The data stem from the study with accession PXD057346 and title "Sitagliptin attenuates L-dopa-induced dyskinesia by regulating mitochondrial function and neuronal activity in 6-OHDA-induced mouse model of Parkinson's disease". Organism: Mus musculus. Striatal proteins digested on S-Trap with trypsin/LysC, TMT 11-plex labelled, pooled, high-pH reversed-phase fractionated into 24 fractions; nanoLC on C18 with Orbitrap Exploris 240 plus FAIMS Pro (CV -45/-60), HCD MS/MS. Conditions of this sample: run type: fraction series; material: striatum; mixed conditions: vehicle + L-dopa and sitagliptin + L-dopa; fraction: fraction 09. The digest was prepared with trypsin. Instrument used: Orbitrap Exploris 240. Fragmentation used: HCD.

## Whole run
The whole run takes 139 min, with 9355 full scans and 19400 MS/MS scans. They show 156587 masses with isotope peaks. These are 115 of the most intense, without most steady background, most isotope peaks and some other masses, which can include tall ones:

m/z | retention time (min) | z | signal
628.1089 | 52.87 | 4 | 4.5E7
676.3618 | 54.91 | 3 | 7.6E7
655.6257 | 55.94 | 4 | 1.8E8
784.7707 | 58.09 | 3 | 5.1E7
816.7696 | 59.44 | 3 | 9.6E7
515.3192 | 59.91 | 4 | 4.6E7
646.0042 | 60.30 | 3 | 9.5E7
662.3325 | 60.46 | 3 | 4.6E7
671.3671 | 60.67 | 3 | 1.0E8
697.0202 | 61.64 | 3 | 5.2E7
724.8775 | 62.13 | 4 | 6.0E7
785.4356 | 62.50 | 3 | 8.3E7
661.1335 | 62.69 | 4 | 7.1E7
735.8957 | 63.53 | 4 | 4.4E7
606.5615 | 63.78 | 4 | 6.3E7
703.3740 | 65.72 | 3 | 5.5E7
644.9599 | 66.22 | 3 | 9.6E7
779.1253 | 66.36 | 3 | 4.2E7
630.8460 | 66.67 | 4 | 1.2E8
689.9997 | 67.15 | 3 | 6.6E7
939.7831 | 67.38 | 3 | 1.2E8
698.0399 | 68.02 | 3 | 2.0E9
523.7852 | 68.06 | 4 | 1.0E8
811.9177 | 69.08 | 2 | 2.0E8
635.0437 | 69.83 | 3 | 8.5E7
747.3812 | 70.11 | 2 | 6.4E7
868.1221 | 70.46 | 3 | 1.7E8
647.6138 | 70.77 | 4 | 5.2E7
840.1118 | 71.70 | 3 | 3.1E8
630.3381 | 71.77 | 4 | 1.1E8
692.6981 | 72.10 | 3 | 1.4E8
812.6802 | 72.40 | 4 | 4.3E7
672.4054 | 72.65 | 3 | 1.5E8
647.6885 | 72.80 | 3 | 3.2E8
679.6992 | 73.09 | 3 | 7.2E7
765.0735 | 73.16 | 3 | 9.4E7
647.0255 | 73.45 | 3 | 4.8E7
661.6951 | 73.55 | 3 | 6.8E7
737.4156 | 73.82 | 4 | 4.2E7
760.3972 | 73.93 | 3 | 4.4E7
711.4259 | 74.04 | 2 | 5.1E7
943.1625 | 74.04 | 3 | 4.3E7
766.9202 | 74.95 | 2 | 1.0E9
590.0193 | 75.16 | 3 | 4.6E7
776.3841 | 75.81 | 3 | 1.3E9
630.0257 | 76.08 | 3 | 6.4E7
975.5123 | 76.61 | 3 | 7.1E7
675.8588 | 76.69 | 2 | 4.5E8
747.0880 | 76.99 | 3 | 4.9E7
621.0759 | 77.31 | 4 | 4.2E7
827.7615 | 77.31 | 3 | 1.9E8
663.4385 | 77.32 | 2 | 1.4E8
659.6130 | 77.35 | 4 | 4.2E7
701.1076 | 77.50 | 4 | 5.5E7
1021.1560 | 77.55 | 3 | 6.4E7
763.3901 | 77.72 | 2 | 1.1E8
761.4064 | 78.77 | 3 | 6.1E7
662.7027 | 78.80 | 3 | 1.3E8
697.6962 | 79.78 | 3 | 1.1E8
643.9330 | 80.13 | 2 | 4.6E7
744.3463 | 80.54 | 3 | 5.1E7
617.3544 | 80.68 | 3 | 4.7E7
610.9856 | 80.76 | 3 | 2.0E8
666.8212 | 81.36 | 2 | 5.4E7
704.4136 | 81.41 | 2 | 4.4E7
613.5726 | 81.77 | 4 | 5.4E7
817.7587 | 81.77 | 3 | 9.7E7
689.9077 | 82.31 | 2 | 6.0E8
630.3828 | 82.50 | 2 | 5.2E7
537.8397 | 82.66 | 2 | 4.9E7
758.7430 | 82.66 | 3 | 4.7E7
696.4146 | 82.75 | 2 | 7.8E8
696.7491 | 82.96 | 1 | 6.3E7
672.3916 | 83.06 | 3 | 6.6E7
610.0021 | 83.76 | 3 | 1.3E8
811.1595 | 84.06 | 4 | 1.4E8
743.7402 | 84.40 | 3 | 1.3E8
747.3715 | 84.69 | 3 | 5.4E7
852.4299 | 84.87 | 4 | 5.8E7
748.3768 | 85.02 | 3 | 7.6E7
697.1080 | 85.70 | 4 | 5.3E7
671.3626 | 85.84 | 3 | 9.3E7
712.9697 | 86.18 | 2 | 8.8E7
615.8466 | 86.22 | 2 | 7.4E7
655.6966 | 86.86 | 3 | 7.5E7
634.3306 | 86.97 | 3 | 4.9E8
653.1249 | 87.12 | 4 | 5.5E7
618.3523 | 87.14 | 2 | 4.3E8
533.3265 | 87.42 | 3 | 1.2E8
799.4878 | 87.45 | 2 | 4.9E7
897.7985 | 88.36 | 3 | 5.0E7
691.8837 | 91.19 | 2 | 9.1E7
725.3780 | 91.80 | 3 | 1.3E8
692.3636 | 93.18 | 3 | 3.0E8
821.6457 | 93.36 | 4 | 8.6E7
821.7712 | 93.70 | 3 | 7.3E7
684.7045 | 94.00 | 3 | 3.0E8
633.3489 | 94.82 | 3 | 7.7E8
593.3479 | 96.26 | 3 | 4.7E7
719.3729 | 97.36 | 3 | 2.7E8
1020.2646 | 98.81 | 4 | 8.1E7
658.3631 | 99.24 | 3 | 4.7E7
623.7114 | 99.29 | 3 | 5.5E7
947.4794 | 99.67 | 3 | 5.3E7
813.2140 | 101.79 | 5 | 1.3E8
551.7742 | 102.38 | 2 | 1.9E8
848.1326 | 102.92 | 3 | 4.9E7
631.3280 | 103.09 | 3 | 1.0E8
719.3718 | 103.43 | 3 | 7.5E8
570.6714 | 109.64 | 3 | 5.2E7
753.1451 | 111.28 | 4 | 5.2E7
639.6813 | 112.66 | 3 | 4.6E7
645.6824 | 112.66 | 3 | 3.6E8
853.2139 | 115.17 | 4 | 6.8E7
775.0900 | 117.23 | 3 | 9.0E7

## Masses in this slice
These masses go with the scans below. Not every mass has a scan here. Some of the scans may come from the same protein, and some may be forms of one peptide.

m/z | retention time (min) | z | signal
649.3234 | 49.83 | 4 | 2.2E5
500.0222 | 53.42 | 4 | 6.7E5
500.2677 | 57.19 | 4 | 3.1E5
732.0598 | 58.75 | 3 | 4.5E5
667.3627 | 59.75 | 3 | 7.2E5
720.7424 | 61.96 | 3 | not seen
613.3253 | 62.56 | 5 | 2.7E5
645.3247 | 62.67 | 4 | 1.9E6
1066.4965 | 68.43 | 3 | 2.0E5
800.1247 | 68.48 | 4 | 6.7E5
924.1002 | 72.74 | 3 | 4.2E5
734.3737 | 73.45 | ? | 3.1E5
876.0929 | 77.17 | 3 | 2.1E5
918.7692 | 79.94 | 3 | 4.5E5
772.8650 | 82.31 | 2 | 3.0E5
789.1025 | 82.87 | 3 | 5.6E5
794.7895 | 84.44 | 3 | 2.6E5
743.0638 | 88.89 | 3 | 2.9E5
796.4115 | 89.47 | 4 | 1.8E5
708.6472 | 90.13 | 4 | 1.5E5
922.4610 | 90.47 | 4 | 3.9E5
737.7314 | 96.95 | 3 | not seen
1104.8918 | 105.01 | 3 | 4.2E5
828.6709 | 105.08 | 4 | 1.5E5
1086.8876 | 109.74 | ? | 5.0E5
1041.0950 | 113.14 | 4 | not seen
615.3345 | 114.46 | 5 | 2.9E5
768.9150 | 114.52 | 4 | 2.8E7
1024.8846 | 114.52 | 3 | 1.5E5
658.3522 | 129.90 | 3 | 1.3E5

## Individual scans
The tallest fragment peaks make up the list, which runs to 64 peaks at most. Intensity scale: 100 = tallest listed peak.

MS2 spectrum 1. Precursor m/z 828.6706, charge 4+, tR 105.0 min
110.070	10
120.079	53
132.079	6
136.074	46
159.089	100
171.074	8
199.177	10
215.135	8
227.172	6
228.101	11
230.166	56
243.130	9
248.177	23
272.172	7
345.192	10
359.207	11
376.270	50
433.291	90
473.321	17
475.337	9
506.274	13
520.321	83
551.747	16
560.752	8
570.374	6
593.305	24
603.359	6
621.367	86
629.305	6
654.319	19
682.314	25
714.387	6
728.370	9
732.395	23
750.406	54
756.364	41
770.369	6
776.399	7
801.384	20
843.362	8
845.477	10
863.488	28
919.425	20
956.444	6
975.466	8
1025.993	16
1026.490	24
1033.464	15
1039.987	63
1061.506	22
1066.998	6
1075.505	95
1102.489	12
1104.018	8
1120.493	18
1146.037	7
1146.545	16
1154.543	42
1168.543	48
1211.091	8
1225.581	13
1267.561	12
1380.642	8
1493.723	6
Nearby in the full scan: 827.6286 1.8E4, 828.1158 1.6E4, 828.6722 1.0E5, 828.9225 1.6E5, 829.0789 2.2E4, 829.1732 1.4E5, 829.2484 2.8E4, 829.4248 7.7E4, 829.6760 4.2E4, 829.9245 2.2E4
Peptide: (+229.16)-EFSYYNSFLIADRNEAWILETSGK(+229.16)
Confidence: 99%
From: Secernin-3 (Scrn3, Q3TMH2)
Fragment annotation: 159.089 -> imm W, 1075.505 -> b16++, 433.291 -> y2, 621.367 -> y4, 520.321 -> y3, 1039.987 -> b15++, 230.166 -> whole tag, 750.406 -> y5, 120.079 -> imm F, 376.270 -> y1, 1168.543 -> b17++, 136.074 -> imm Y, 756.364 -> b4, 863.488 -> y6, 593.305 -> b3, 732.395 -> y5-H2O, 919.425 -> b5, 1120.493 -> b7, 1033.464 -> b6, 506.274 -> b2, 1267.561 -> b8, 1102.489 -> b7-H2O, 359.207 -> b1, 845.477 -> y6-H2O, 199.177 -> int LI-CO, 243.130 -> int LE, 728.370 -> a4, 1380.642 -> b9, 215.135 -> int LE-CO, 975.466 -> b14++, 1066.998 -> b16-NH3++, 1493.723 -> b10, 603.359 -> y4-H2O, 227.172 -> int LI

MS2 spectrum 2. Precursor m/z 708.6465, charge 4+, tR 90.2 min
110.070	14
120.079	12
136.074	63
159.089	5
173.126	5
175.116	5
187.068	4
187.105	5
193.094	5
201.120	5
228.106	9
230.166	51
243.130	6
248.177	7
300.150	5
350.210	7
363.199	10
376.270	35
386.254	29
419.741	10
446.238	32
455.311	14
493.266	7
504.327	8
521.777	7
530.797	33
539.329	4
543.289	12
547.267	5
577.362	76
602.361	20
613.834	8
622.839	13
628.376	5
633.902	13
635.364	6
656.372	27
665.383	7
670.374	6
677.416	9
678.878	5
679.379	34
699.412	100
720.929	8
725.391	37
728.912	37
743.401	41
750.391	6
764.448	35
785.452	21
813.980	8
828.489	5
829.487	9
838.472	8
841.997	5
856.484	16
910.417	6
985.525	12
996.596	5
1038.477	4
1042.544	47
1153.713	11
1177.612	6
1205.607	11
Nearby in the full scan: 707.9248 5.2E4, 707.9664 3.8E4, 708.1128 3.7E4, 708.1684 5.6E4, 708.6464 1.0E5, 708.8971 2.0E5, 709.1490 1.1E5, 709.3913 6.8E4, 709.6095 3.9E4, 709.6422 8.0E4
Peptide: (+229.16)-TDPLSLEGYVSSSLPK(+229.16)PPEK(+229.16)
Confidence: 99%
From: Guanine nucleotide exchange factor DBS (Mcf2l, E9PXE2)
Fragment annotation: 699.412 -> y4, 577.362 -> y6++, 136.074 -> imm Y, 230.166 -> whole tag, 1042.544 -> b8, 743.401 -> b5, 725.391 -> b5-H2O, 764.448 -> y10++, 376.270 -> y1, 446.238 -> b2, 656.372 -> b4, 602.361 -> y3, 856.484 -> b6, 455.311 -> int PK(+229.16), 633.902 -> y7++, 985.525 -> b7, 543.289 -> b3, 1205.607 -> b9, 1153.713 -> y6, 677.416 -> y8++, 838.472 -> b6-H2O, 813.980 -> y11++, 720.929 -> y9++, 350.210 -> y4++, 1177.612 -> a9, 243.130 -> int LE, 300.150 -> int LEG, 187.105 -> int VS, 628.376 -> a4, 173.126 -> int LS-CO, 828.489 -> a6, 201.120 -> int LS, 187.068 -> int EG

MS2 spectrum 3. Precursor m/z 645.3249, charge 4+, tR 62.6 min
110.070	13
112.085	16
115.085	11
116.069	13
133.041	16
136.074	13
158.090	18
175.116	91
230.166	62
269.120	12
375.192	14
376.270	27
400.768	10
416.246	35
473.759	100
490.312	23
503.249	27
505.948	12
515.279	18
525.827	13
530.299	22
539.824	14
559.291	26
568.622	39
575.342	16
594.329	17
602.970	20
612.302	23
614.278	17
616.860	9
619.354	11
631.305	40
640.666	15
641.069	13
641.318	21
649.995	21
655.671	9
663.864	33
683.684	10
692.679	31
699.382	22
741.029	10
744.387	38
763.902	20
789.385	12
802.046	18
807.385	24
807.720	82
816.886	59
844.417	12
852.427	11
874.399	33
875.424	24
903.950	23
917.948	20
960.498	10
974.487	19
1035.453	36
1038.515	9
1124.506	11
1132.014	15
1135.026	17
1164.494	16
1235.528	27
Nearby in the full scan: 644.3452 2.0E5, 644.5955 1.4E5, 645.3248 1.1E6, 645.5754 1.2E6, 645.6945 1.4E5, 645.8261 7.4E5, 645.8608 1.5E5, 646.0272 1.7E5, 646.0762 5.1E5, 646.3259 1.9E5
Peptide: (+229.16)-EK(+229.16)DDIQRAEC(+57.02)MLQQAER
Confidence: 99%
From: Plastin-2 (Lcp1, Q61233)
Fragment annotation: 473.759 -> b4++, 175.116 -> y1, 230.166 -> whole tag, 816.886 -> y13++, 631.305 -> y5, 568.622 -> b10+++, 744.387 -> y6, 1035.453 -> y8, 416.246 -> b3++, 663.864 -> b7-NH3++, 874.399 -> y14++, 692.679 -> b13+++, 503.249 -> y4, 1235.528 -> y10, 875.424 -> y7, 612.302 -> b11+++, 699.382 -> b8-NH3++, 530.299 -> b5++, 641.318 -> p-NH3++++ M+1, 649.995 -> b12+++, 763.902 -> b9-NH3++, 917.948 -> b11++, 974.487 -> b12++, 158.090 -> y1-NH3, 515.279 -> b9+++, 594.329 -> b6++, 614.278 -> y5-NH3, 112.085 -> imm R-NH3, 1164.494 -> y9, 133.041 -> imm C(cam), 375.192 -> y3, 641.069 -> p-NH3++++, 852.427 -> b10++, 1038.515 -> b13++

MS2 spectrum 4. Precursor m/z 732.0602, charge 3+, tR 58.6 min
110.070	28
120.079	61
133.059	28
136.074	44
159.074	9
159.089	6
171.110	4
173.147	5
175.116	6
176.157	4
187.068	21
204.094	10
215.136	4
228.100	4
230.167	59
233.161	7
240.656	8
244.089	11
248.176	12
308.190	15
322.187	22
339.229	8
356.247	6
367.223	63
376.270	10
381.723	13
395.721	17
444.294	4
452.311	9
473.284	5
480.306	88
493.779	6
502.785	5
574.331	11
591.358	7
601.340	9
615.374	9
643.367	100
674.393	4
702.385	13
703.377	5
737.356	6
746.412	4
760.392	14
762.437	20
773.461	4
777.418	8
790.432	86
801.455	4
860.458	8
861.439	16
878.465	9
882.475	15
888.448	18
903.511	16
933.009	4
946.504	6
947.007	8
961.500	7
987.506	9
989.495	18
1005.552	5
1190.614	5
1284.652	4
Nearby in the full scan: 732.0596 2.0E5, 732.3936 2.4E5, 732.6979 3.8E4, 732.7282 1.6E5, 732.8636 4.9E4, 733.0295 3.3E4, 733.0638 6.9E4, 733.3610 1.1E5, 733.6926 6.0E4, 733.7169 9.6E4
Peptide: unknown

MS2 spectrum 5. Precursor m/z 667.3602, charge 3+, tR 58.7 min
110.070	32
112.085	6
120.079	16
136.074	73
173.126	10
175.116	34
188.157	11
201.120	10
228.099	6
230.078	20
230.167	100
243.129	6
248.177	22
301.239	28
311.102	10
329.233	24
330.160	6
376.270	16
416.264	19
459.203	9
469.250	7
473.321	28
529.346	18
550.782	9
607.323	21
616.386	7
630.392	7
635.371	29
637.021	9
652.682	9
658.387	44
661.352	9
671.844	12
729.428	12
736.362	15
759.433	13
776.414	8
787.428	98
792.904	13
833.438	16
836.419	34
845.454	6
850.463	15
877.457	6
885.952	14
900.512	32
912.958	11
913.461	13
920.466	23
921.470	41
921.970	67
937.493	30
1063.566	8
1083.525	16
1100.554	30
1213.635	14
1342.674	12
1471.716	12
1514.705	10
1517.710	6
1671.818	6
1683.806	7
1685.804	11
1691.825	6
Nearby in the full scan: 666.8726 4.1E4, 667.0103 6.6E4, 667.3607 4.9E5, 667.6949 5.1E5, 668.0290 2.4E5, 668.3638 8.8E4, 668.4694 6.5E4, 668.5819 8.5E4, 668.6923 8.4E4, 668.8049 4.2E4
Peptide: (+229.16)-VSLEEIYSGC(+57.02)TK(+229.16)R
Confidence: 99%
From: DnaJ homolog subfamily B member 4 (Dnajb4, Q9D832)
Fragment annotation: 230.167 -> whole tag, 787.428 -> b5, 136.074 -> imm Y, 658.387 -> b4, 836.419 -> y12++, 175.116 -> y1, 900.512 -> b6, 937.493 -> y6, 1100.554 -> y7, 301.239 -> a1, 329.233 -> b1, 920.466 -> y6-NH3, 607.323 -> y8++, 416.264 -> b2, 529.346 -> b3, 833.438 -> y5-NH3, 1083.525 -> y7-NH3, 850.463 -> y5, 736.362 -> y10++, 1213.635 -> y8, 759.433 -> a5, 792.904 -> y11++, 1342.674 -> y9, 1471.716 -> y10, 671.844 -> y9++, 173.126 -> int SL-CO, 201.120 -> int SL, 661.352 -> p-H2O+++, 550.782 -> y7++, 459.203 -> int SLEE, 1063.566 -> b7, 776.414 -> y4-NH3, 616.386 -> y3-NH3, 630.392 -> a4, 469.250 -> y6++, 112.085 -> imm R-NH3, 243.129 -> int LE, 330.160 -> int SLE, 1671.818 -> y12

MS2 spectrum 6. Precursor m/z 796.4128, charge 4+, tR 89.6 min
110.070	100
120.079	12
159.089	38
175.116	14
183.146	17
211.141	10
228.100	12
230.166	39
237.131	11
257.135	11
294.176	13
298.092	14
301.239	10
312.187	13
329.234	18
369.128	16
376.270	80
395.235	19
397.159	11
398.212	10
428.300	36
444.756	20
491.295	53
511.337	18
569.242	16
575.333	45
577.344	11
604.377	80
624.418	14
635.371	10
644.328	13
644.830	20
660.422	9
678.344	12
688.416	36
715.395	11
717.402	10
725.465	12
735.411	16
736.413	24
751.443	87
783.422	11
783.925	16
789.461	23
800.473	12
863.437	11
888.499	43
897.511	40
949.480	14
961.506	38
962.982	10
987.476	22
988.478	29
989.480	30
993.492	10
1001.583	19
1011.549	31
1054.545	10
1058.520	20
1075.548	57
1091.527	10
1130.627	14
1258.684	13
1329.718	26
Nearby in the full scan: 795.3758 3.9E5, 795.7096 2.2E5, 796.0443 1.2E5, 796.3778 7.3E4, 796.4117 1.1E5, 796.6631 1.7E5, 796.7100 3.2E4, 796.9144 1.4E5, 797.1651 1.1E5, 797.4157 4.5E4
Peptide: (+229.16)-VVM(+15.99)ITGDNPLTAC(+57.02)HVAQELHFIDK(+229.16)
Confidence: 99%
From: Endoplasmic reticulum transmembrane helix translocase (Atp13a1, Q9EPE9)
Fragment annotation: 110.070 -> imm H, 751.443 -> y4, 376.270 -> y1, 604.377 -> y3, 1075.548 -> b8, 491.295 -> y2, 575.333 -> b3, 888.499 -> y5, 897.511 -> b7-CH4SO, 230.166 -> whole tag, 961.506 -> b7, 428.300 -> b2, 688.416 -> b4, 1011.549 -> b8-CH4SO, 1329.718 -> y9, 789.461 -> b5, 1058.520 -> b8-NH3, 444.756 -> y5++, 1001.583 -> y6, 511.337 -> b3-CH4SO, 329.234 -> b1, 183.146 -> int PL-CO, 783.925 -> y11++ M+1, 369.128 -> int AC(+57.02)H, 949.480 -> y14++, 624.418 -> b4-CH4SO, 298.092 -> int C(+57.02)H, 1130.627 -> y7, 312.187 -> int PLT, 1258.684 -> y8, 294.176 -> y3-NH3++, 725.465 -> b5-CH4SO, 120.079 -> imm F, 783.422 -> y11++, 397.159 -> int C(+57.02)HV, 863.437 -> y12++, 237.131 -> int HV, 1091.527 -> b18++, 962.982 -> b16++, 1054.545 -> y16++, 301.239 -> a1, 398.212 -> int LHF, 211.141 -> int PL, 660.422 -> a4

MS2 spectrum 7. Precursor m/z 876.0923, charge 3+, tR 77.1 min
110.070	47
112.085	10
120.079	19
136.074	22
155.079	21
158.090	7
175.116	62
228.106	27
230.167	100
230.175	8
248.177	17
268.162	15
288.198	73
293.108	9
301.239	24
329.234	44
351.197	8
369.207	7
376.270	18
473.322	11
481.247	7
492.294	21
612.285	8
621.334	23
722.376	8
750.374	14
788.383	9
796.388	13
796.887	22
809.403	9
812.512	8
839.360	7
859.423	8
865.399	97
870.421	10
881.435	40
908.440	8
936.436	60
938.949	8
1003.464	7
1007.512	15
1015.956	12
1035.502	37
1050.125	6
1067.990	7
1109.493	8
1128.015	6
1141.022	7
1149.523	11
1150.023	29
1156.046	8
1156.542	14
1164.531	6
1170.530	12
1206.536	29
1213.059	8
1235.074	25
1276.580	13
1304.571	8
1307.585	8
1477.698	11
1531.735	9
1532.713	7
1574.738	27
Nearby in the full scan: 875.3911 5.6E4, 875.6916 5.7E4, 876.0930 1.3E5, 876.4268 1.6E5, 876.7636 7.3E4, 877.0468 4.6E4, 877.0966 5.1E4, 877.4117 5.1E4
Peptide: unassigned

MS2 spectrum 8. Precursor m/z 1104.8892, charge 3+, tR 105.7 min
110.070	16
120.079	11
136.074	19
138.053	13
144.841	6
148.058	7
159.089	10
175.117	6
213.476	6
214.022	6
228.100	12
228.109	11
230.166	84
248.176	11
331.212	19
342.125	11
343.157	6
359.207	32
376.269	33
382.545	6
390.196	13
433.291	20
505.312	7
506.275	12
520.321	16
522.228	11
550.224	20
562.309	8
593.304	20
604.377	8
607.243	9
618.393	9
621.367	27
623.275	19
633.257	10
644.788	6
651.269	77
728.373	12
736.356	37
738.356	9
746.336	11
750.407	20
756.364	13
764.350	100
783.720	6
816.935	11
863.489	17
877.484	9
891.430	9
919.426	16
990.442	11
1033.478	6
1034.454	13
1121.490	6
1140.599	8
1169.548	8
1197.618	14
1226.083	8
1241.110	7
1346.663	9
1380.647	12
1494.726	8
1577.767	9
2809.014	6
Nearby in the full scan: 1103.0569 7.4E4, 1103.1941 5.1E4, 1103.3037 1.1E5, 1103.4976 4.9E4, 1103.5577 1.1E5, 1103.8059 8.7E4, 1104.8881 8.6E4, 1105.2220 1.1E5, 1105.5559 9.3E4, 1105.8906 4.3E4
Relative to scan 1, the neutral mass is about 0.99 Da heavier. The peaks in common include that scan's b4, b5, y1, y2, y3, y4, y5 and y6. Shifted by that mass: scan 1's b6 to 1034.454, b7 to 1121.490.
Peptide: (+229.16)-EFSYYN(+0.98)SFLIADRNEAWILETSGK(+229.16)
Confidence: 60%
Close rivals: (+229.16)-EFSYYNSFLIADRNEAWILETSGK(+229.16) picked at isotope +1 30%; (+229.16)-EFSYYNSFLIADRN(+0.98)EAWILETSGK(+229.16) 5%
From: Secernin-3 (Scrn3, Q3TMH2)
Fragment annotation for the leading candidate: 230.166 -> whole tag, 376.269 -> y1, 359.207 -> b1, 621.367 -> y4, 593.304 -> b3, 750.407 -> y5, 433.291 -> y2, 136.074 -> imm Y, 331.212 -> a1, 863.489 -> y6, 520.321 -> y3, 919.426 -> b5, 1197.618 -> y19++, 1034.454 -> b6, 756.364 -> b4, 506.275 -> b2, 728.373 -> a4, 120.079 -> imm F, 816.935 -> y12++, 159.089 -> imm W, 891.430 -> a5, 738.356 -> b4-H2O, 1121.490 -> b7

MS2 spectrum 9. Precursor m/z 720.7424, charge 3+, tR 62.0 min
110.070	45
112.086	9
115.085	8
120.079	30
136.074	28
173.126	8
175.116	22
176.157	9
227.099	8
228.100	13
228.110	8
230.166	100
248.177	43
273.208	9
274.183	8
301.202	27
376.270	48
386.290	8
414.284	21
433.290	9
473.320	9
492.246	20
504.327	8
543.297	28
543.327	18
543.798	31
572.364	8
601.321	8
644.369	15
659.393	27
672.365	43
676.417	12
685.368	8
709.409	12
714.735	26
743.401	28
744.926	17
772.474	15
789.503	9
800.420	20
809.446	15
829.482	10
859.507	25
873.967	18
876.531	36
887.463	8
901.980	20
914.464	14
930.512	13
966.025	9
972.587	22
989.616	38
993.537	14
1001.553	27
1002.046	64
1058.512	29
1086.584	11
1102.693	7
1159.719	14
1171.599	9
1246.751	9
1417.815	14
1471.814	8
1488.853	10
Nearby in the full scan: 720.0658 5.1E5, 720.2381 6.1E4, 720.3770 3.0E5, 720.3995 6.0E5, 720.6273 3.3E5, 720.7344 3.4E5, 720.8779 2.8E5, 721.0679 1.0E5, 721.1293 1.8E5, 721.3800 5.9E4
Peptide: (+229.16)-ALEEAGNSGILSLSGRK(+229.16)
Confidence: 99%
From: Leucine-rich repeat and calponin homology domain-containing protein 2 (Lrch2, Q3UMG5)
Fragment annotation: 230.166 -> whole tag, 376.270 -> y1, 672.365 -> b4, 989.616 -> y7, 876.531 -> y6, 1058.512 -> b9, 743.401 -> b5, 659.393 -> y4-NH3, 301.202 -> b1, 714.735 -> p-H2O+++, 859.507 -> y6-NH3, 972.587 -> y7-NH3, 414.284 -> b2, 800.420 -> b6, 543.327 -> b3, 873.967 -> y15++, 744.926 -> y13++, 644.369 -> a4, 809.446 -> y14++, 772.474 -> y5-NH3, 1417.815 -> y12, 1159.719 -> y9, 914.464 -> b7, 930.512 -> y16++, 709.409 -> y12++, 676.417 -> y4, 1488.853 -> y13, 789.503 -> y5, 112.086 -> imm R-NH3, 273.208 -> a1, 1171.599 -> b10, 1246.751 -> y10, 386.290 -> a2, 572.364 -> y3-NH3, 1471.814 -> y13-NH3, 1102.693 -> y8

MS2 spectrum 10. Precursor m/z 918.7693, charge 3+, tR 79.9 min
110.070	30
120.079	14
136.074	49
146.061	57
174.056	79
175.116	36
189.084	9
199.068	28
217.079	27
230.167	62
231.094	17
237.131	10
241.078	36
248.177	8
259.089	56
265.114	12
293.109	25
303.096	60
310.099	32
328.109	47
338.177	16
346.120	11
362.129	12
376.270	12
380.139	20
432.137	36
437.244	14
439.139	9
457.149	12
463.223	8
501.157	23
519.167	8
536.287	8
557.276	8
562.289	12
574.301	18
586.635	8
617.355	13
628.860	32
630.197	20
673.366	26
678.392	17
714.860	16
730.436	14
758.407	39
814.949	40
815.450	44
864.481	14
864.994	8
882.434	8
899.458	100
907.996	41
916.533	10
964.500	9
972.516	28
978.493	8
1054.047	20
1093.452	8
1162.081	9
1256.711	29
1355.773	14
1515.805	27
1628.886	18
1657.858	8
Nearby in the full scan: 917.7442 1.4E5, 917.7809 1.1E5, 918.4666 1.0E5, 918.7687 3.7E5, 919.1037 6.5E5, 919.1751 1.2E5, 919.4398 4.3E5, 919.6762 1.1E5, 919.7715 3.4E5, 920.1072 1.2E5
Peptide: (+42.01)-MEESEYESVLC(+57.02)VK(+229.16)PEVHVYR
Confidence: 99%
From: Adaptin ear-binding coat-associated protein 2 (Necap2, Q9D1J1)
Fragment annotation: 899.458 -> y7, 174.056 -> b1, 230.167 -> whole tag, 303.096 -> b2, 146.061 -> a1, 259.089 -> int EE, 136.074 -> imm Y, 328.109 -> int EES-H2O, 815.450 -> y11++ M+1, 907.996 -> y13++, 814.949 -> y11++, 758.407 -> y10++, 175.116 -> y1, 241.078 -> int EE-H2O, 432.137 -> b3, 628.860 -> y8++, 110.070 -> imm H, 1256.711 -> y8, 199.068 -> int ES-H2O, 972.516 -> y14++, 1515.805 -> y10, 217.079 -> int ES, 673.366 -> y5, 293.109 -> int EY, 501.157 -> b4-H2O, 1054.047 -> y15++, 380.139 -> int SEY, 630.197 -> b5-H2O, 574.301 -> y4, 1628.886 -> y11, 231.094 -> int EE-CO, 678.392 -> y9++, 338.177 -> y2, 864.481 -> y12++, 730.436 -> int LC(+57.02)VK(+229.16), 437.244 -> y3, 1355.773 -> y9, 617.355 -> int C(+57.02)VK(+229.16), 362.129 -> int SEY-H2O, 562.289 -> int PEVHV, 265.114 -> int EY-CO, 346.120 -> int EES, 237.131 -> int VH, 1162.081 -> y17++, 189.084 -> int ES-CO, 882.434 -> y7-NH3, 519.167 -> b4, 463.223 -> int PEVH, 557.276 -> y4-NH3

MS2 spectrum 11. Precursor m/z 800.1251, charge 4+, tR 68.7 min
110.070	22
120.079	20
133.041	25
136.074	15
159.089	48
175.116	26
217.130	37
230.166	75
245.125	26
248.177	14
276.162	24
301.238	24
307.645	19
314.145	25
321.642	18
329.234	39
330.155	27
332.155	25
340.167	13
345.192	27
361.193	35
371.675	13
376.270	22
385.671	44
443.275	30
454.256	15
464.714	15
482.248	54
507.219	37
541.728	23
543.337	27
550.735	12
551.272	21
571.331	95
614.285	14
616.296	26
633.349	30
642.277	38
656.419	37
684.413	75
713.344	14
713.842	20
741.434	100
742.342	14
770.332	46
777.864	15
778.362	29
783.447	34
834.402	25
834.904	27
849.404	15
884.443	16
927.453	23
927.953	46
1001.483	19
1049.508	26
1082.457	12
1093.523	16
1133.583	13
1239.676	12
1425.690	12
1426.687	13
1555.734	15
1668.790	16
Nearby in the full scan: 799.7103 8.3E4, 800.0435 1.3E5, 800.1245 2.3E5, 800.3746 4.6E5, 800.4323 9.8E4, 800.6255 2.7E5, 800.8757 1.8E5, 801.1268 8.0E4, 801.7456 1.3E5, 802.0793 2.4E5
Peptide: (+229.16)-DHC(+57.02)QWGSPFSVIEYEC(+57.02)K(+229.16)PNETR
Confidence: 99%
From: CB1 cannabinoid receptor-interacting protein 1 (Cnrip1, Q5M8N0)
Fragment annotation: 230.166 -> whole tag, 482.248 -> b2, 159.089 -> imm W, 927.953 -> y13++ M+1, 770.332 -> b4, 385.671 -> b4++, 642.277 -> b3, 507.219 -> b6++, 834.904 -> y11++ M+1, 345.192 -> b1, 175.116 -> y1, 616.296 -> y5, 1049.508 -> y15++, 133.041 -> imm C(cam), 332.155 -> int SPF, 314.145 -> int SPF-H2O, 834.402 -> y11++, 276.162 -> y2, 541.728 -> b7-H2O++, 927.453 -> y13++, 110.070 -> imm H, 120.079 -> imm F, 713.842 -> y9++ M+1, 321.642 -> b3++, 136.074 -> imm Y, 454.256 -> a2, 777.864 -> y10++, 614.285 -> a3, 742.342 -> a4, 713.344 -> y9++, 1133.583 -> y7, 1426.687 -> y9 M+1, 550.735 -> b7++, 1425.690 -> y9, 1082.457 -> b7-H2O

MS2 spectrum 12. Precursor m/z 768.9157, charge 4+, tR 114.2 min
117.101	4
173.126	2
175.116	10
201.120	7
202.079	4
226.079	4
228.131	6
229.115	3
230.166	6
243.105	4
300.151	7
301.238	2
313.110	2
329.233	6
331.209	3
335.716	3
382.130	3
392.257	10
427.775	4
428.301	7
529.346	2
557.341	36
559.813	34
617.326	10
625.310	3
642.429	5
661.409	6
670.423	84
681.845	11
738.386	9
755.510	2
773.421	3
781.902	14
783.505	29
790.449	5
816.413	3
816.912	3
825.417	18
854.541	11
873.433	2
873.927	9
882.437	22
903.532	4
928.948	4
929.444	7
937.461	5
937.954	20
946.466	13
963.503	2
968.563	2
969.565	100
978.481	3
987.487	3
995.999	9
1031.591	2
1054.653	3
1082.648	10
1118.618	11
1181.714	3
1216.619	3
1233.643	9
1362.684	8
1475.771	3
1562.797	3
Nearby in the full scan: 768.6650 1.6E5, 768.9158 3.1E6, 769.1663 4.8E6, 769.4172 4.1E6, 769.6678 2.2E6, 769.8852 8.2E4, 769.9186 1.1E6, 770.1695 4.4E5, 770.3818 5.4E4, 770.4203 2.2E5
Peptide: (+229.16)-VVELLADIVQNSSLEDSQIEK(+229.16)ER
Confidence: 99%
From: Cytochrome b-c1 complex subunit 1, mitochondrial (Uqcrc1, Q9CZ13)
Fragment annotation: 969.565 -> b7, 670.423 -> b4, 557.341 -> b3, 559.813 -> y7++, 783.505 -> b5, 882.437 -> y13++, 937.954 -> y14-NH3++, 825.417 -> y12++, 781.902 -> y11++, 946.466 -> y14++, 854.541 -> b6, 1118.618 -> y7, 681.845 -> y9++, 1082.648 -> b8, 617.326 -> y8++, 175.116 -> y1, 995.999 -> y15++, 738.386 -> y10++, 873.927 -> y13-NH3++, 1233.643 -> y8, 1362.684 -> y9, 201.120 -> int SL, 300.151 -> int LAD, 428.301 -> b2, 329.233 -> b1, 230.166 -> whole tag, 661.409 -> y3, 228.131 -> int VQ, 937.461 -> y14-H2O++, 790.449 -> y4, 642.429 -> a4, 903.532 -> y5, 243.105 -> int QN, 202.079 -> int NS, 1181.714 -> b9, 987.487 -> y15-NH3++, 816.912 -> y12-H2O++ M+1, 773.421 -> y4-NH3, 1562.797 -> y11, 1216.619 -> y8-NH3, 1475.771 -> y10, 816.413 -> y12-H2O++, 229.115 -> int VE, 1054.653 -> a8, 331.209 -> y3++, 873.433 -> y13-H2O++, 755.510 -> a5, 173.126 -> int SL-CO, 529.346 -> a3, 301.238 -> a1, 1031.591 -> y6

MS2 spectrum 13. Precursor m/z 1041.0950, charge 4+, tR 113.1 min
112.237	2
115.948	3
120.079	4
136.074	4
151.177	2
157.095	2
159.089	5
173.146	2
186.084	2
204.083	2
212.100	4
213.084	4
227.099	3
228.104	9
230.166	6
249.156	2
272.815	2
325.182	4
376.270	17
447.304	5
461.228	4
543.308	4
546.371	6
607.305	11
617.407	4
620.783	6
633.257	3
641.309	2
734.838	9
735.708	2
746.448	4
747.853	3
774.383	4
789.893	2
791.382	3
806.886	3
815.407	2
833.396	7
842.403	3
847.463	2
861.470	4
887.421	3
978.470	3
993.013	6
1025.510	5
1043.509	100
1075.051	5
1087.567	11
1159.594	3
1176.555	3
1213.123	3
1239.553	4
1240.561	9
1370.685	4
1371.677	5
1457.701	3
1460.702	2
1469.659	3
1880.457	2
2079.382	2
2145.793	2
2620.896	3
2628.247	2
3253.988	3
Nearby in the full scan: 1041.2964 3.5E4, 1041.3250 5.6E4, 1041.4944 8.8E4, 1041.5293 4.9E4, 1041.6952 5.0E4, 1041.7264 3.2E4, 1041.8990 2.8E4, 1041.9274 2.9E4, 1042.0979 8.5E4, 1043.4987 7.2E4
Peptide: no peptide assigned

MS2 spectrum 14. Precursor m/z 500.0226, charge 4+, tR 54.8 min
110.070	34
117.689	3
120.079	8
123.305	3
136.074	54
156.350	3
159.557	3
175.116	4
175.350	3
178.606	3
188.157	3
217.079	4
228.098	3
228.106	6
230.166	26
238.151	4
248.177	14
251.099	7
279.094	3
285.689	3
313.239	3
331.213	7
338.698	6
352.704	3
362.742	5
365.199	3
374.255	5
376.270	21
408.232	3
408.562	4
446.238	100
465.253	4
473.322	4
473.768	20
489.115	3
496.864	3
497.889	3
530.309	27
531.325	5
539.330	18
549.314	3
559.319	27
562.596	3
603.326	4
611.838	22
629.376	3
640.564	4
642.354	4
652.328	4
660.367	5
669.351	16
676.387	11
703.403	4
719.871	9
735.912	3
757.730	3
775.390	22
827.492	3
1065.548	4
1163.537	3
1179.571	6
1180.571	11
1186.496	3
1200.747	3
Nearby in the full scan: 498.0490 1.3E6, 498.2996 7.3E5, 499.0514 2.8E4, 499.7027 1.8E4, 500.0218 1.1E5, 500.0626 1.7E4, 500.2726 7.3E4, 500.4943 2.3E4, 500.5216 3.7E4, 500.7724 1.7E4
Peptide: (+229.16)-TDLTDYLNRHYK(+229.16)
Confidence: 99%
From: Cytochrome b-c1 complex subunit 1, mitochondrial (Uqcrc1, Q9CZ13)
Fragment annotation: 446.238 -> b2, 136.074 -> imm Y, 110.070 -> imm H, 530.309 -> y6++, 559.319 -> b3, 230.166 -> whole tag, 611.838 -> y7++, 775.390 -> b5, 376.270 -> y1, 473.768 -> y5++, 539.330 -> y2, 669.351 -> y8++, 676.387 -> y3, 719.871 -> y9++, 331.213 -> b1, 251.099 -> int DY-CO, 338.698 -> y3++, 660.367 -> b4, 531.325 -> a3, 217.079 -> int TD, 642.354 -> b4-H2O, 465.253 -> y5-NH3++, 603.326 -> y7-NH3++, 408.562 -> y7+++ M+1, 408.232 -> y7+++, 279.094 -> int DY

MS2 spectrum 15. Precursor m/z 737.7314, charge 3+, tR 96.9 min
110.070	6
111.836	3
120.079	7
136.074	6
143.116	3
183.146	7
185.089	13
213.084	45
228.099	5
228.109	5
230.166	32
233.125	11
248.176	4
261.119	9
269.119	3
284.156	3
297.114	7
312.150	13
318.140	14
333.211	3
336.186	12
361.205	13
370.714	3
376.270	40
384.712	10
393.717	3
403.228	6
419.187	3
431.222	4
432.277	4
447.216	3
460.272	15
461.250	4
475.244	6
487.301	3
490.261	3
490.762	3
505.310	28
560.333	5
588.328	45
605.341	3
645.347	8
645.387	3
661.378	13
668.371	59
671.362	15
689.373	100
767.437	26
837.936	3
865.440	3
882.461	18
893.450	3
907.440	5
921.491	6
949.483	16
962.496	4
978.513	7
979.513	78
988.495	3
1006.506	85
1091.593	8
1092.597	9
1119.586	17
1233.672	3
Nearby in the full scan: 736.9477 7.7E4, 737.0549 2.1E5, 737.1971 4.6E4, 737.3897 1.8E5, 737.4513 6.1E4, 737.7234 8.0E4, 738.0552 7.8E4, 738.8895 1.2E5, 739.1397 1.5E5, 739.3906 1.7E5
Peptide: (+229.16)-MVQTPYGIIPDVYEK(+229.16)
Confidence: 99%
From: Dual specificity protein phosphatase 14 (Dusp14, Q9JLY7)
Fragment annotation: 689.373 -> b4, 1006.506 -> b7, 979.513 -> y6, 668.371 -> y3, 588.328 -> b3, 213.084 -> int PD, 376.270 -> y1, 230.166 -> whole tag, 505.310 -> y2, 767.437 -> y4, 882.461 -> y5, 1119.586 -> b8, 949.483 -> b6, 460.272 -> b2, 671.362 -> b4-H2O, 318.140 -> int PYG, 661.378 -> a4, 185.089 -> int PD-CO, 312.150 -> int PDV, 361.205 -> b1, 233.125 -> int PY-CO, 261.119 -> int PY, 1092.597 -> y7, 1091.593 -> a8, 978.513 -> a7, 921.491 -> a6, 136.074 -> imm Y, 560.333 -> a3, 431.222 -> int PYGI, 432.277 -> a2, 962.496 -> y6-NH3, 487.301 -> y2-H2O, 865.440 -> y5-NH3, 988.495 -> b7-H2O, 333.211 -> a1, 490.762 -> y6++ M+1, 490.261 -> y6++, 419.187 -> int TPYG

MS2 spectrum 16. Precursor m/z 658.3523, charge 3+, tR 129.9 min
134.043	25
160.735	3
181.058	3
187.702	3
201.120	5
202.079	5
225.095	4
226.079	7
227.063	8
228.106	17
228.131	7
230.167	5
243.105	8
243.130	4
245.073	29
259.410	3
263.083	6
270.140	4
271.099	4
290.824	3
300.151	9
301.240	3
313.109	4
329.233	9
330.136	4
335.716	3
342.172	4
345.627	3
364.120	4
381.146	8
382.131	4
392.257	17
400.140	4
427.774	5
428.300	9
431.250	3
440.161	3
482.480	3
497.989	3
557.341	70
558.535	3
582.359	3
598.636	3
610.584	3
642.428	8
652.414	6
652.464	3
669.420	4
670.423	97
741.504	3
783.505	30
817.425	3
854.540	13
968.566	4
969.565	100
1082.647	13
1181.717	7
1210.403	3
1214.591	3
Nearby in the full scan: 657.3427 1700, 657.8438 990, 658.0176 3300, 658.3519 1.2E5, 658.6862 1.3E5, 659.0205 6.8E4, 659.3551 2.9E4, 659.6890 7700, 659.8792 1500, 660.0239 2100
Compared with scan 12, this peptide measures about 1099.60 Da lighter. Recurring here: scan 12's b2, b3, b4, b5, b6, b7, b8 and b9. Shifted by that mass: that scan's y8 to 134.043 (y1 here), y9 to 263.083 (y2 here).
Peptide: (+229.16)-VVELLADIVQNSSLED
Confidence: 99%
From: Cytochrome b-c1 complex subunit 1, mitochondrial (Uqcrc1, Q9CZ13)
Fragment annotation: 969.565 -> b7, 670.423 -> b4, 557.341 -> b3, 783.505 -> b5, 245.073 -> y2-H2O, 134.043 -> y1, 1082.647 -> b8, 854.540 -> b6, 428.300 -> b2, 300.151 -> int LAD, 329.233 -> b1, 243.105 -> int QN, 642.428 -> a4, 1181.717 -> b9, 228.131 -> int VQ, 652.414 -> b4-H2O, 263.083 -> y2, 201.120 -> int SL, 202.079 -> int NS, 230.167 -> whole tag, 330.136 -> int QNS, 243.130 -> int EL, 342.172 -> int VQN, 301.240 -> a1

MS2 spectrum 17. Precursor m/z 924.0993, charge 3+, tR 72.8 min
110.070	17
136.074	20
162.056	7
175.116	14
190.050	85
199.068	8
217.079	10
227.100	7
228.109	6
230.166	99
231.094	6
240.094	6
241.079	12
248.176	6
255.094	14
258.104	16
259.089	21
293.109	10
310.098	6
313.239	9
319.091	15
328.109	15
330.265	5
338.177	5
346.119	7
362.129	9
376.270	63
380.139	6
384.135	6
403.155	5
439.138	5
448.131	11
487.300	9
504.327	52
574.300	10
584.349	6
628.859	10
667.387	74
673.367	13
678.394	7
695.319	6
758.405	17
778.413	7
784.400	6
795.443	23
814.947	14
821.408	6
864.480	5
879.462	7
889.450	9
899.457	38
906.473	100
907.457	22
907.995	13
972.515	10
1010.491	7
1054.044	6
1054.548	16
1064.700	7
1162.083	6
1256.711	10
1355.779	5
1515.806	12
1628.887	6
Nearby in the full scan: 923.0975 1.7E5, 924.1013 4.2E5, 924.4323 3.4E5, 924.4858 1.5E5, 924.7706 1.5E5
Against scan 10, the neutral mass is about 15.99 Da heavier. Recurring here: scan 10's y10++, y11, y11++, y12++, y13++, y14++, y15++ and y17++. Shifted by that mass: that scan's b1 to 190.050, b2 to 319.091, b3 to 448.131.
Peptide: (+42.01)-M(+15.99)EESEYESVLC(+57.02)VK(+229.16)PEVHVYR
Confidence: 99%
From: Adaptin ear-binding coat-associated protein 2 (Necap2, Q9D1J1)
Fragment annotation: 230.166 -> whole tag, 190.050 -> b1, 899.457 -> y7, 136.074 -> imm Y, 110.070 -> imm H, 758.405 -> y10++, 328.109 -> int EES-H2O, 319.091 -> b2, 175.116 -> y1, 814.947 -> y11++, 255.094 -> b2-CH4SO, 673.367 -> y5, 907.995 -> y13++, 1515.806 -> y10, 448.131 -> b3, 972.515 -> y14++, 628.859 -> y8++, 574.300 -> y4, 1256.711 -> y8, 362.129 -> int SEY-H2O, 346.119 -> int EES, 678.394 -> y9++, 162.056 -> a1, 380.139 -> int SEY, 784.400 -> y6-H2O, 1054.044 -> y15++, 1628.887 -> y11, 1162.083 -> y17++, 584.349 -> int K(+229.16)PE, 384.135 -> b3-CH4SO, 864.480 -> y12++, 338.177 -> y2, 1355.779 -> y9

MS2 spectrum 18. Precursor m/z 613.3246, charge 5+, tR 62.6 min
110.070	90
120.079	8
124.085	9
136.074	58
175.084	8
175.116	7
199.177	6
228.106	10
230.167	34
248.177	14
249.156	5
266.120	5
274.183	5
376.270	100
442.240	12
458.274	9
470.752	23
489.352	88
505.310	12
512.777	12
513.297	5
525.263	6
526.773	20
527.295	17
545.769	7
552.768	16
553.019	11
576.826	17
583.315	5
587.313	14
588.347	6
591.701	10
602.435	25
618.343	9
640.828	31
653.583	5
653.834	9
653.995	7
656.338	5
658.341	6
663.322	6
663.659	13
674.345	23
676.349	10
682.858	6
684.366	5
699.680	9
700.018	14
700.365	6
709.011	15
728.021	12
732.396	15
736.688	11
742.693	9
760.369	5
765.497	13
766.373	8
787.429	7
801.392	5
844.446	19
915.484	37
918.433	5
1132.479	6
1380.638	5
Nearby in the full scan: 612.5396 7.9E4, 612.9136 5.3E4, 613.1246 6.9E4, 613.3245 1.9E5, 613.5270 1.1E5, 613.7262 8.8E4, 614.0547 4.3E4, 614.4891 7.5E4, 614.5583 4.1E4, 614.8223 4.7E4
Peptide: (+229.16)-EVESIGAHLN(+0.98)AYSTREHTAYLIK(+229.16) picked at isotope +1
Confidence: 90%
From: Cytochrome b-c1 complex subunit 1, mitochondrial (Uqcrc1, Q9CZ13)
Fragment annotation: 376.270 -> y1, 110.070 -> imm H, 489.352 -> y2, 136.074 -> imm Y, 915.484 -> b7, 230.167 -> whole tag, 640.828 -> b10++, 602.435 -> y3, 674.345 -> b4, 526.773 -> b8++, 844.446 -> b6, 709.011 -> b17+++, 587.313 -> b3, 765.497 -> y4, 663.659 -> b16+++ M+1, 676.349 -> b11++, 458.274 -> b2, 742.693 -> b18+++, 766.373 -> b19+++, 787.429 -> b5, 663.322 -> b16+++, 656.338 -> b4-H2O, 583.315 -> b9++, 801.392 -> b13++, 266.120 -> int GAH

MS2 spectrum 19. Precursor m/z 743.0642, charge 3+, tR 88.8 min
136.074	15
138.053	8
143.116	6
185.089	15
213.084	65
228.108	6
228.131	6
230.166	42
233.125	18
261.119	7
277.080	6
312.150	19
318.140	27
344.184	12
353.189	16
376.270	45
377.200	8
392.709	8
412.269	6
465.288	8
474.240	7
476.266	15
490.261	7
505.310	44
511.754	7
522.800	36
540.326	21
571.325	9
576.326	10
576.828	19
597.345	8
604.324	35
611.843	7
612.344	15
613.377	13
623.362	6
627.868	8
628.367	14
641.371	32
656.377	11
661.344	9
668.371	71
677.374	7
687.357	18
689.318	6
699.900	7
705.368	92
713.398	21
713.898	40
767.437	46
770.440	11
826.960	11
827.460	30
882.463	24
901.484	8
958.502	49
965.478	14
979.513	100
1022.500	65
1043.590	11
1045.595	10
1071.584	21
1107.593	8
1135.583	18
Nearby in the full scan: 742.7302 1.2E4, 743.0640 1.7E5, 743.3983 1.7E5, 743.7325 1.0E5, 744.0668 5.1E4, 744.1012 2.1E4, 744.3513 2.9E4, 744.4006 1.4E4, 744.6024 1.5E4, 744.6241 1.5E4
Compared with scan 15, this peptide measures about 16.00 Da heavier. Shared peaks include scan 15's y1, y2, y3, y4, y5, y6 and y6++. Moved by the same mass: that scan's b1 to 377.200, b2 to 476.266, b3 to 604.324, b4 to 705.368, b6 to 965.478.
Peptide: (+229.16)-M(+15.99)VQTPYGIIPDVYEK(+229.16)
Confidence: 99%
From: Dual specificity protein phosphatase 14 (Dusp14, Q9JLY7)
Fragment annotation: 979.513 -> y6, 705.368 -> b4, 668.371 -> y3, 1022.500 -> b7, 213.084 -> int PD, 958.502 -> b7-CH4SO, 767.437 -> y4, 376.270 -> y1, 505.310 -> y2, 230.166 -> whole tag, 604.324 -> b3, 641.371 -> b4-CH4SO, 318.140 -> int PYG, 882.463 -> y5, 1071.584 -> b8-CH4SO, 540.326 -> b3-CH4SO, 312.150 -> int PDV, 687.357 -> b4-H2O, 233.125 -> int PY-CO, 1135.583 -> b8, 185.089 -> int PD-CO, 476.266 -> b2, 136.074 -> imm Y, 965.478 -> b6, 576.326 -> a3, 377.200 -> b1, 1107.593 -> a8, 901.484 -> b6-CH4SO, 677.374 -> a4, 261.119 -> int PY, 490.261 -> y6++, 228.131 -> int VQ, 412.269 -> b2-CH4SO

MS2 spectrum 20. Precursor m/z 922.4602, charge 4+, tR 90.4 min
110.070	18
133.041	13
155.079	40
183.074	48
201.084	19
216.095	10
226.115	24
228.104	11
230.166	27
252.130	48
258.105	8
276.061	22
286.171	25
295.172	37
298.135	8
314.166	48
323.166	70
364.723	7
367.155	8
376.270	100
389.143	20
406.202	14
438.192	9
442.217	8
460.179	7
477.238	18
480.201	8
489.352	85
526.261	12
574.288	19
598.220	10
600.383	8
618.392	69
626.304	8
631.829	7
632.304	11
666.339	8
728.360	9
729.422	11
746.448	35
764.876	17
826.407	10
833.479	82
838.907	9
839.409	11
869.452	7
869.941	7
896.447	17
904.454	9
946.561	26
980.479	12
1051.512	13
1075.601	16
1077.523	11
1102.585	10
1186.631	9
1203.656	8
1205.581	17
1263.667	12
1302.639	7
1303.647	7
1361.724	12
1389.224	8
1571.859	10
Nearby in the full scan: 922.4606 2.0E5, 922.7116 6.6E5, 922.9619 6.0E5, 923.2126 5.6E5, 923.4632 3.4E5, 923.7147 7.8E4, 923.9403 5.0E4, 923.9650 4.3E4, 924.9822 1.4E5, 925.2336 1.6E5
Peptide: (+42.01)-SALC(+57.02)DPPGAPGPPGPAPATHGPAPLSAQELSQEIK(+229.16)
Confidence: 90%
From: Integrator complex subunit 5 (Ints5, Q8CHT3)
Fragment annotation: 376.270 -> y1, 489.352 -> y2, 833.479 -> y5, 323.166 -> int PPGA, 618.392 -> y3, 314.166 -> b3, 183.074 -> b2-H2O, 252.130 -> int PPG, 155.079 -> int PG, 746.448 -> y4, 230.166 -> whole tag, 946.561 -> y6, 286.171 -> a3, 226.115 -> int PGA, 276.061 -> int C(+57.02)D, 389.143 -> int LC(+57.02)D, 201.084 -> b2, 477.238 -> int PPGAPG, 110.070 -> imm H, 1075.601 -> y7, 406.202 -> int PGPPG, 133.041 -> imm C(cam), 1361.724 -> y10, 729.422 -> y4-NH3, 1571.859 -> y12, 216.095 -> int SQ, 1186.631 -> y8-NH3, 626.304 -> int PLSAQE, 1203.656 -> y8, 600.383 -> y3-H2O, 258.105 -> int QE, 367.155 -> int DPPG, 460.179 -> int ALC(+57.02)D, 364.723 -> y4-H2O++

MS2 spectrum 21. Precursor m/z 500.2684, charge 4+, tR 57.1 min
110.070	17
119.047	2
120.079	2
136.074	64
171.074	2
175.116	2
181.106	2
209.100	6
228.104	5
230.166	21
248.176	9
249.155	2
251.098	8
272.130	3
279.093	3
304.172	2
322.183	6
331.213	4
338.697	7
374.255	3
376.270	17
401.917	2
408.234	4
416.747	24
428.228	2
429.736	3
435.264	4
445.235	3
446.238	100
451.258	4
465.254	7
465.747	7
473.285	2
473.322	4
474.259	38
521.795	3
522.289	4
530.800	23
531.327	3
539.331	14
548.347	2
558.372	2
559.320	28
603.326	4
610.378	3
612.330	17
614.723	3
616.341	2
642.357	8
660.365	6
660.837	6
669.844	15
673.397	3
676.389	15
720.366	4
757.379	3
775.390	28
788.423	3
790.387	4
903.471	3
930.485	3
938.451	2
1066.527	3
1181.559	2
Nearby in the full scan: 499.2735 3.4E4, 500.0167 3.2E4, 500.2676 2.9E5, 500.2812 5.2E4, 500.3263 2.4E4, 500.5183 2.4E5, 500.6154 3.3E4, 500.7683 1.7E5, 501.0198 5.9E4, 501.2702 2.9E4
Against scan 14, this peptide measures about 0.98 Da heavier. Recurring here: that scan's b2, b3, b4, b5, y1, y2, y3 and y3++. Moved by the same mass, divided by the ion's charge: scan 14's y5++ to 474.259, y6++ to 530.800, y7++ to 612.330, y8++ to 669.844, y9++ to 720.366.
Peptide: (+229.16)-TDLTDYLN(+0.98)RHYK(+229.16)
Confidence: 95%
From: Cytochrome b-c1 complex subunit 1, mitochondrial (Uqcrc1, Q9CZ13)
Fragment annotation: 446.238 -> b2, 136.074 -> imm Y, 474.259 -> y5++, 559.320 -> b3, 775.390 -> b5, 416.747 -> y4++, 530.800 -> y6++, 230.166 -> whole tag, 376.270 -> y1, 612.330 -> y7++, 110.070 -> imm H, 669.844 -> y8++, 676.389 -> y3, 539.331 -> y2, 642.357 -> b4-H2O, 251.098 -> int DY-CO, 338.697 -> y3++, 465.747 -> y5-NH3++, 660.837 -> y8-H2O++, 660.365 -> b4, 408.234 -> y4-NH3++, 522.289 -> y6-NH3++, 720.366 -> y9++, 331.213 -> b1, 531.327 -> a3, 279.093 -> int DY, 272.130 -> int N(+0.98)R, 757.379 -> b5-H2O, 930.485 -> y5-NH3, 428.228 -> b2-H2O, 938.451 -> b6

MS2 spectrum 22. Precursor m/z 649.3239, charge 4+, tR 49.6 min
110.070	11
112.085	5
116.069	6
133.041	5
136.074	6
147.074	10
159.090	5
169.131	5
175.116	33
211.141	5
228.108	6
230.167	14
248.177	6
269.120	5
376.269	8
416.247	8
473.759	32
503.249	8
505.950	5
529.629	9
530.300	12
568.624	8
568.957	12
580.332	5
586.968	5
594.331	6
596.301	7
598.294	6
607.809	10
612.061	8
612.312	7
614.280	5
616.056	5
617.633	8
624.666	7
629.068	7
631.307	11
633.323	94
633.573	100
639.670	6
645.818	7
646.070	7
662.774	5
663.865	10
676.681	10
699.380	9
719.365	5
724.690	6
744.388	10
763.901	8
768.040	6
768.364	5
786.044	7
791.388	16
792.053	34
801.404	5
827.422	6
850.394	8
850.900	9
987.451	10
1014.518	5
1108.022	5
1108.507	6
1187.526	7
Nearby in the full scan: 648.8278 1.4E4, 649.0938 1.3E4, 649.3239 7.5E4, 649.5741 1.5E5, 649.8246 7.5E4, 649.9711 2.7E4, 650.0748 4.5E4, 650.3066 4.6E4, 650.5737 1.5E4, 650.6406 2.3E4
Compared with scan 3, the neutral mass is about 16.00 Da heavier. Recurring here: scan 3's b4++, b5++, b6++, b10+++, y1, y4, y5 and y6. Shifted by that mass, divided by the ion's charge: scan 3's b11+++ to 617.633.
Peptide: (+229.16)-EK(+229.16)DDIQRAEC(+57.02)M(+15.99)LQQAER
Confidence: 99%
From: Plastin-2 (Lcp1, Q61233)
Fragment annotation: 633.573 -> p-CH4SO++++ M+1, 633.323 -> p-CH4SO++++, 175.116 -> y1, 473.759 -> b4++, 230.167 -> whole tag, 568.957 -> b10+++ M+1, 530.300 -> b5++, 631.307 -> y5, 744.388 -> y6, 663.865 -> b7-NH3++, 987.451 -> y8-CH4SO, 699.380 -> b8-NH3++, 503.249 -> y4, 763.901 -> b9-NH3++, 568.624 -> b10+++, 617.633 -> b11+++, 416.247 -> b3++, 1187.526 -> y10-CH4SO, 827.422 -> y7-CH4SO, 594.331 -> b6++, 614.280 -> y5-NH3, 112.085 -> imm R-NH3, 133.041 -> imm C(cam)

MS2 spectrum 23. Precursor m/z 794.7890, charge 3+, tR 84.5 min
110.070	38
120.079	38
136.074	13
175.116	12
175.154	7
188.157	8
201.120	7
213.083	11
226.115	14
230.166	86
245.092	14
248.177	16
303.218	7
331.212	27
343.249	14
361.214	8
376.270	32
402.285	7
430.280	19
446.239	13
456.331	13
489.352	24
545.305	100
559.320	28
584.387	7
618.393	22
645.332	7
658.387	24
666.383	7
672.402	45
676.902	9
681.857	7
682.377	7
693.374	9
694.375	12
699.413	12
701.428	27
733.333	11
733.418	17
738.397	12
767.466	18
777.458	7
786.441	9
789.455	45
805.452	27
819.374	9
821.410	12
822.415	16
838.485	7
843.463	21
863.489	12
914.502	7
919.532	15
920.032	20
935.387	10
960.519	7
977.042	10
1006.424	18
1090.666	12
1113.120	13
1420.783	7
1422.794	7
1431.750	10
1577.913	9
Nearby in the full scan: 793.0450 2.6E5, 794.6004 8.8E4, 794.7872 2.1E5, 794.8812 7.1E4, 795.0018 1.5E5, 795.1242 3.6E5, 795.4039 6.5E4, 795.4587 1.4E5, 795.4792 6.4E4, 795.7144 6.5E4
Peptide: (+229.16)-TVN(+0.98)LFPQYVK(+229.16)DEIK(+229.16)
Confidence: 99%
From: Secernin-3 (Scrn3, Q3TMH2)
Fragment annotation: 545.305 -> b3, 230.166 -> whole tag, 789.455 -> y9++, 120.079 -> imm F, 376.270 -> y1, 331.212 -> b1, 805.452 -> b5, 658.387 -> b4, 489.352 -> y2, 618.393 -> y3, 920.032 -> y11++ M+1, 430.280 -> b2, 733.418 -> y4, 919.532 -> y11++, 226.115 -> int PQ, 136.074 -> imm Y, 1090.666 -> y5, 977.042 -> y12++, 676.902 -> y7++, 1577.913 -> y9, 402.285 -> a2, 960.519 -> int PQYVK(+229.16)D, 777.458 -> a5, 303.218 -> a1

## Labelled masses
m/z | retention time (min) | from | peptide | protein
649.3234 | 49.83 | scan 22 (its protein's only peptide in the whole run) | (+229.16)-EK(+229.16)DDIQRAEC(+57.02)M(+15.99)LQQAER | Lcp1 (rests on one peptide)
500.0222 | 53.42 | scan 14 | (+229.16)-TDLTDYLNRHYK(+229.16) | Uqcrc1
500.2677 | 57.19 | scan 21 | (+229.16)-TDLTDYLN(+0.98)RHYK(+229.16) | Uqcrc1
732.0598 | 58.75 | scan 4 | unknown | -
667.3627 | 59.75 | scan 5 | (+229.16)-VSLEEIYSGC(+57.02)TK(+229.16)R | Dnajb4
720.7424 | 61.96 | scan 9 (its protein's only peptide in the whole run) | (+229.16)-ALEEAGNSGILSLSGRK(+229.16) | Lrch2 (rests on one peptide)
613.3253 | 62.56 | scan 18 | (+229.16)-EVESIGAHLN(+0.98)AYSTREHTAYLIK(+229.16) picked at isotope +1 | Uqcrc1
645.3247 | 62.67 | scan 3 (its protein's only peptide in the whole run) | (+229.16)-EK(+229.16)DDIQRAEC(+57.02)MLQQAER | Lcp1 (rests on one peptide)
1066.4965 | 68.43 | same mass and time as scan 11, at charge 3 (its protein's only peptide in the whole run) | (+229.16)-DHC(+57.02)QWGSPFSVIEYEC(+57.02)K(+229.16)PNETR | Cnrip1 (rests on one peptide)
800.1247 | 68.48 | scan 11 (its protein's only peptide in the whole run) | (+229.16)-DHC(+57.02)QWGSPFSVIEYEC(+57.02)K(+229.16)PNETR | Cnrip1 (rests on one peptide)
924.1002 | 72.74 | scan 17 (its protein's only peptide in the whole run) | (+42.01)-M(+15.99)EESEYESVLC(+57.02)VK(+229.16)PEVHVYR | Necap2 (rests on one peptide)
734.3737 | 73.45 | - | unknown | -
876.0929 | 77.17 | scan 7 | unknown | -
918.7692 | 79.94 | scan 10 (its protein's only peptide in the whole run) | (+42.01)-MEESEYESVLC(+57.02)VK(+229.16)PEVHVYR | Necap2 (rests on one peptide)
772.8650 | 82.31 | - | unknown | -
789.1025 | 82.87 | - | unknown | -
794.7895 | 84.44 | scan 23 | (+229.16)-TVN(+0.98)LFPQYVK(+229.16)DEIK(+229.16) | Scrn3
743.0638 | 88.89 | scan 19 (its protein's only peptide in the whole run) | (+229.16)-M(+15.99)VQTPYGIIPDVYEK(+229.16) | Dusp14 (rests on one peptide)
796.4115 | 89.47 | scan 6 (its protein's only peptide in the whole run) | (+229.16)-VVM(+15.99)ITGDNPLTAC(+57.02)HVAQELHFIDK(+229.16) | Atp13a1 (rests on one peptide)
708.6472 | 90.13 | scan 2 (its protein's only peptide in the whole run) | (+229.16)-TDPLSLEGYVSSSLPK(+229.16)PPEK(+229.16) | Mcf2l (rests on one peptide)
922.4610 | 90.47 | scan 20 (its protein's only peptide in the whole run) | (+42.01)-SALC(+57.02)DPPGAPGPPGPAPATHGPAPLSAQELSQEIK(+229.16) | Ints5 (rests on one peptide)
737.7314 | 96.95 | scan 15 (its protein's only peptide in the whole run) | (+229.16)-MVQTPYGIIPDVYEK(+229.16) | Dusp14 (rests on one peptide)
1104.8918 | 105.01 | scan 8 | (+229.16)-EFSYYN(+0.98)SFLIADRNEAWILETSGK(+229.16) (modification uncertain) | Scrn3
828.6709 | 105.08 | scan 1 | (+229.16)-EFSYYNSFLIADRNEAWILETSGK(+229.16) | Scrn3
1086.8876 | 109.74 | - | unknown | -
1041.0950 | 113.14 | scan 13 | unknown | -
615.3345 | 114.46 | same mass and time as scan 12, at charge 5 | (+229.16)-VVELLADIVQNSSLEDSQIEK(+229.16)ER | Uqcrc1
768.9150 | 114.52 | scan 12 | (+229.16)-VVELLADIVQNSSLEDSQIEK(+229.16)ER | Uqcrc1
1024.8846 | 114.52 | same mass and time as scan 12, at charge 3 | (+229.16)-VVELLADIVQNSSLEDSQIEK(+229.16)ER | Uqcrc1
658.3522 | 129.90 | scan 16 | (+229.16)-VVELLADIVQNSSLED | Uqcrc1

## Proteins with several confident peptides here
- Scans 1, 8 and 23: 2 peptides of Secernin-3 (Scrn3, Q3TMH2). These scans cover residues 148-171 and 397-410 of its 418 residues.
- Scans 12, 14, 16, 18 and 21: 4 peptides of Cytochrome b-c1 complex subunit 1, mitochondrial (Uqcrc1, Q9CZ13). These scans cover residues 112-134, 143-165 and 214-225 of its 480 residues.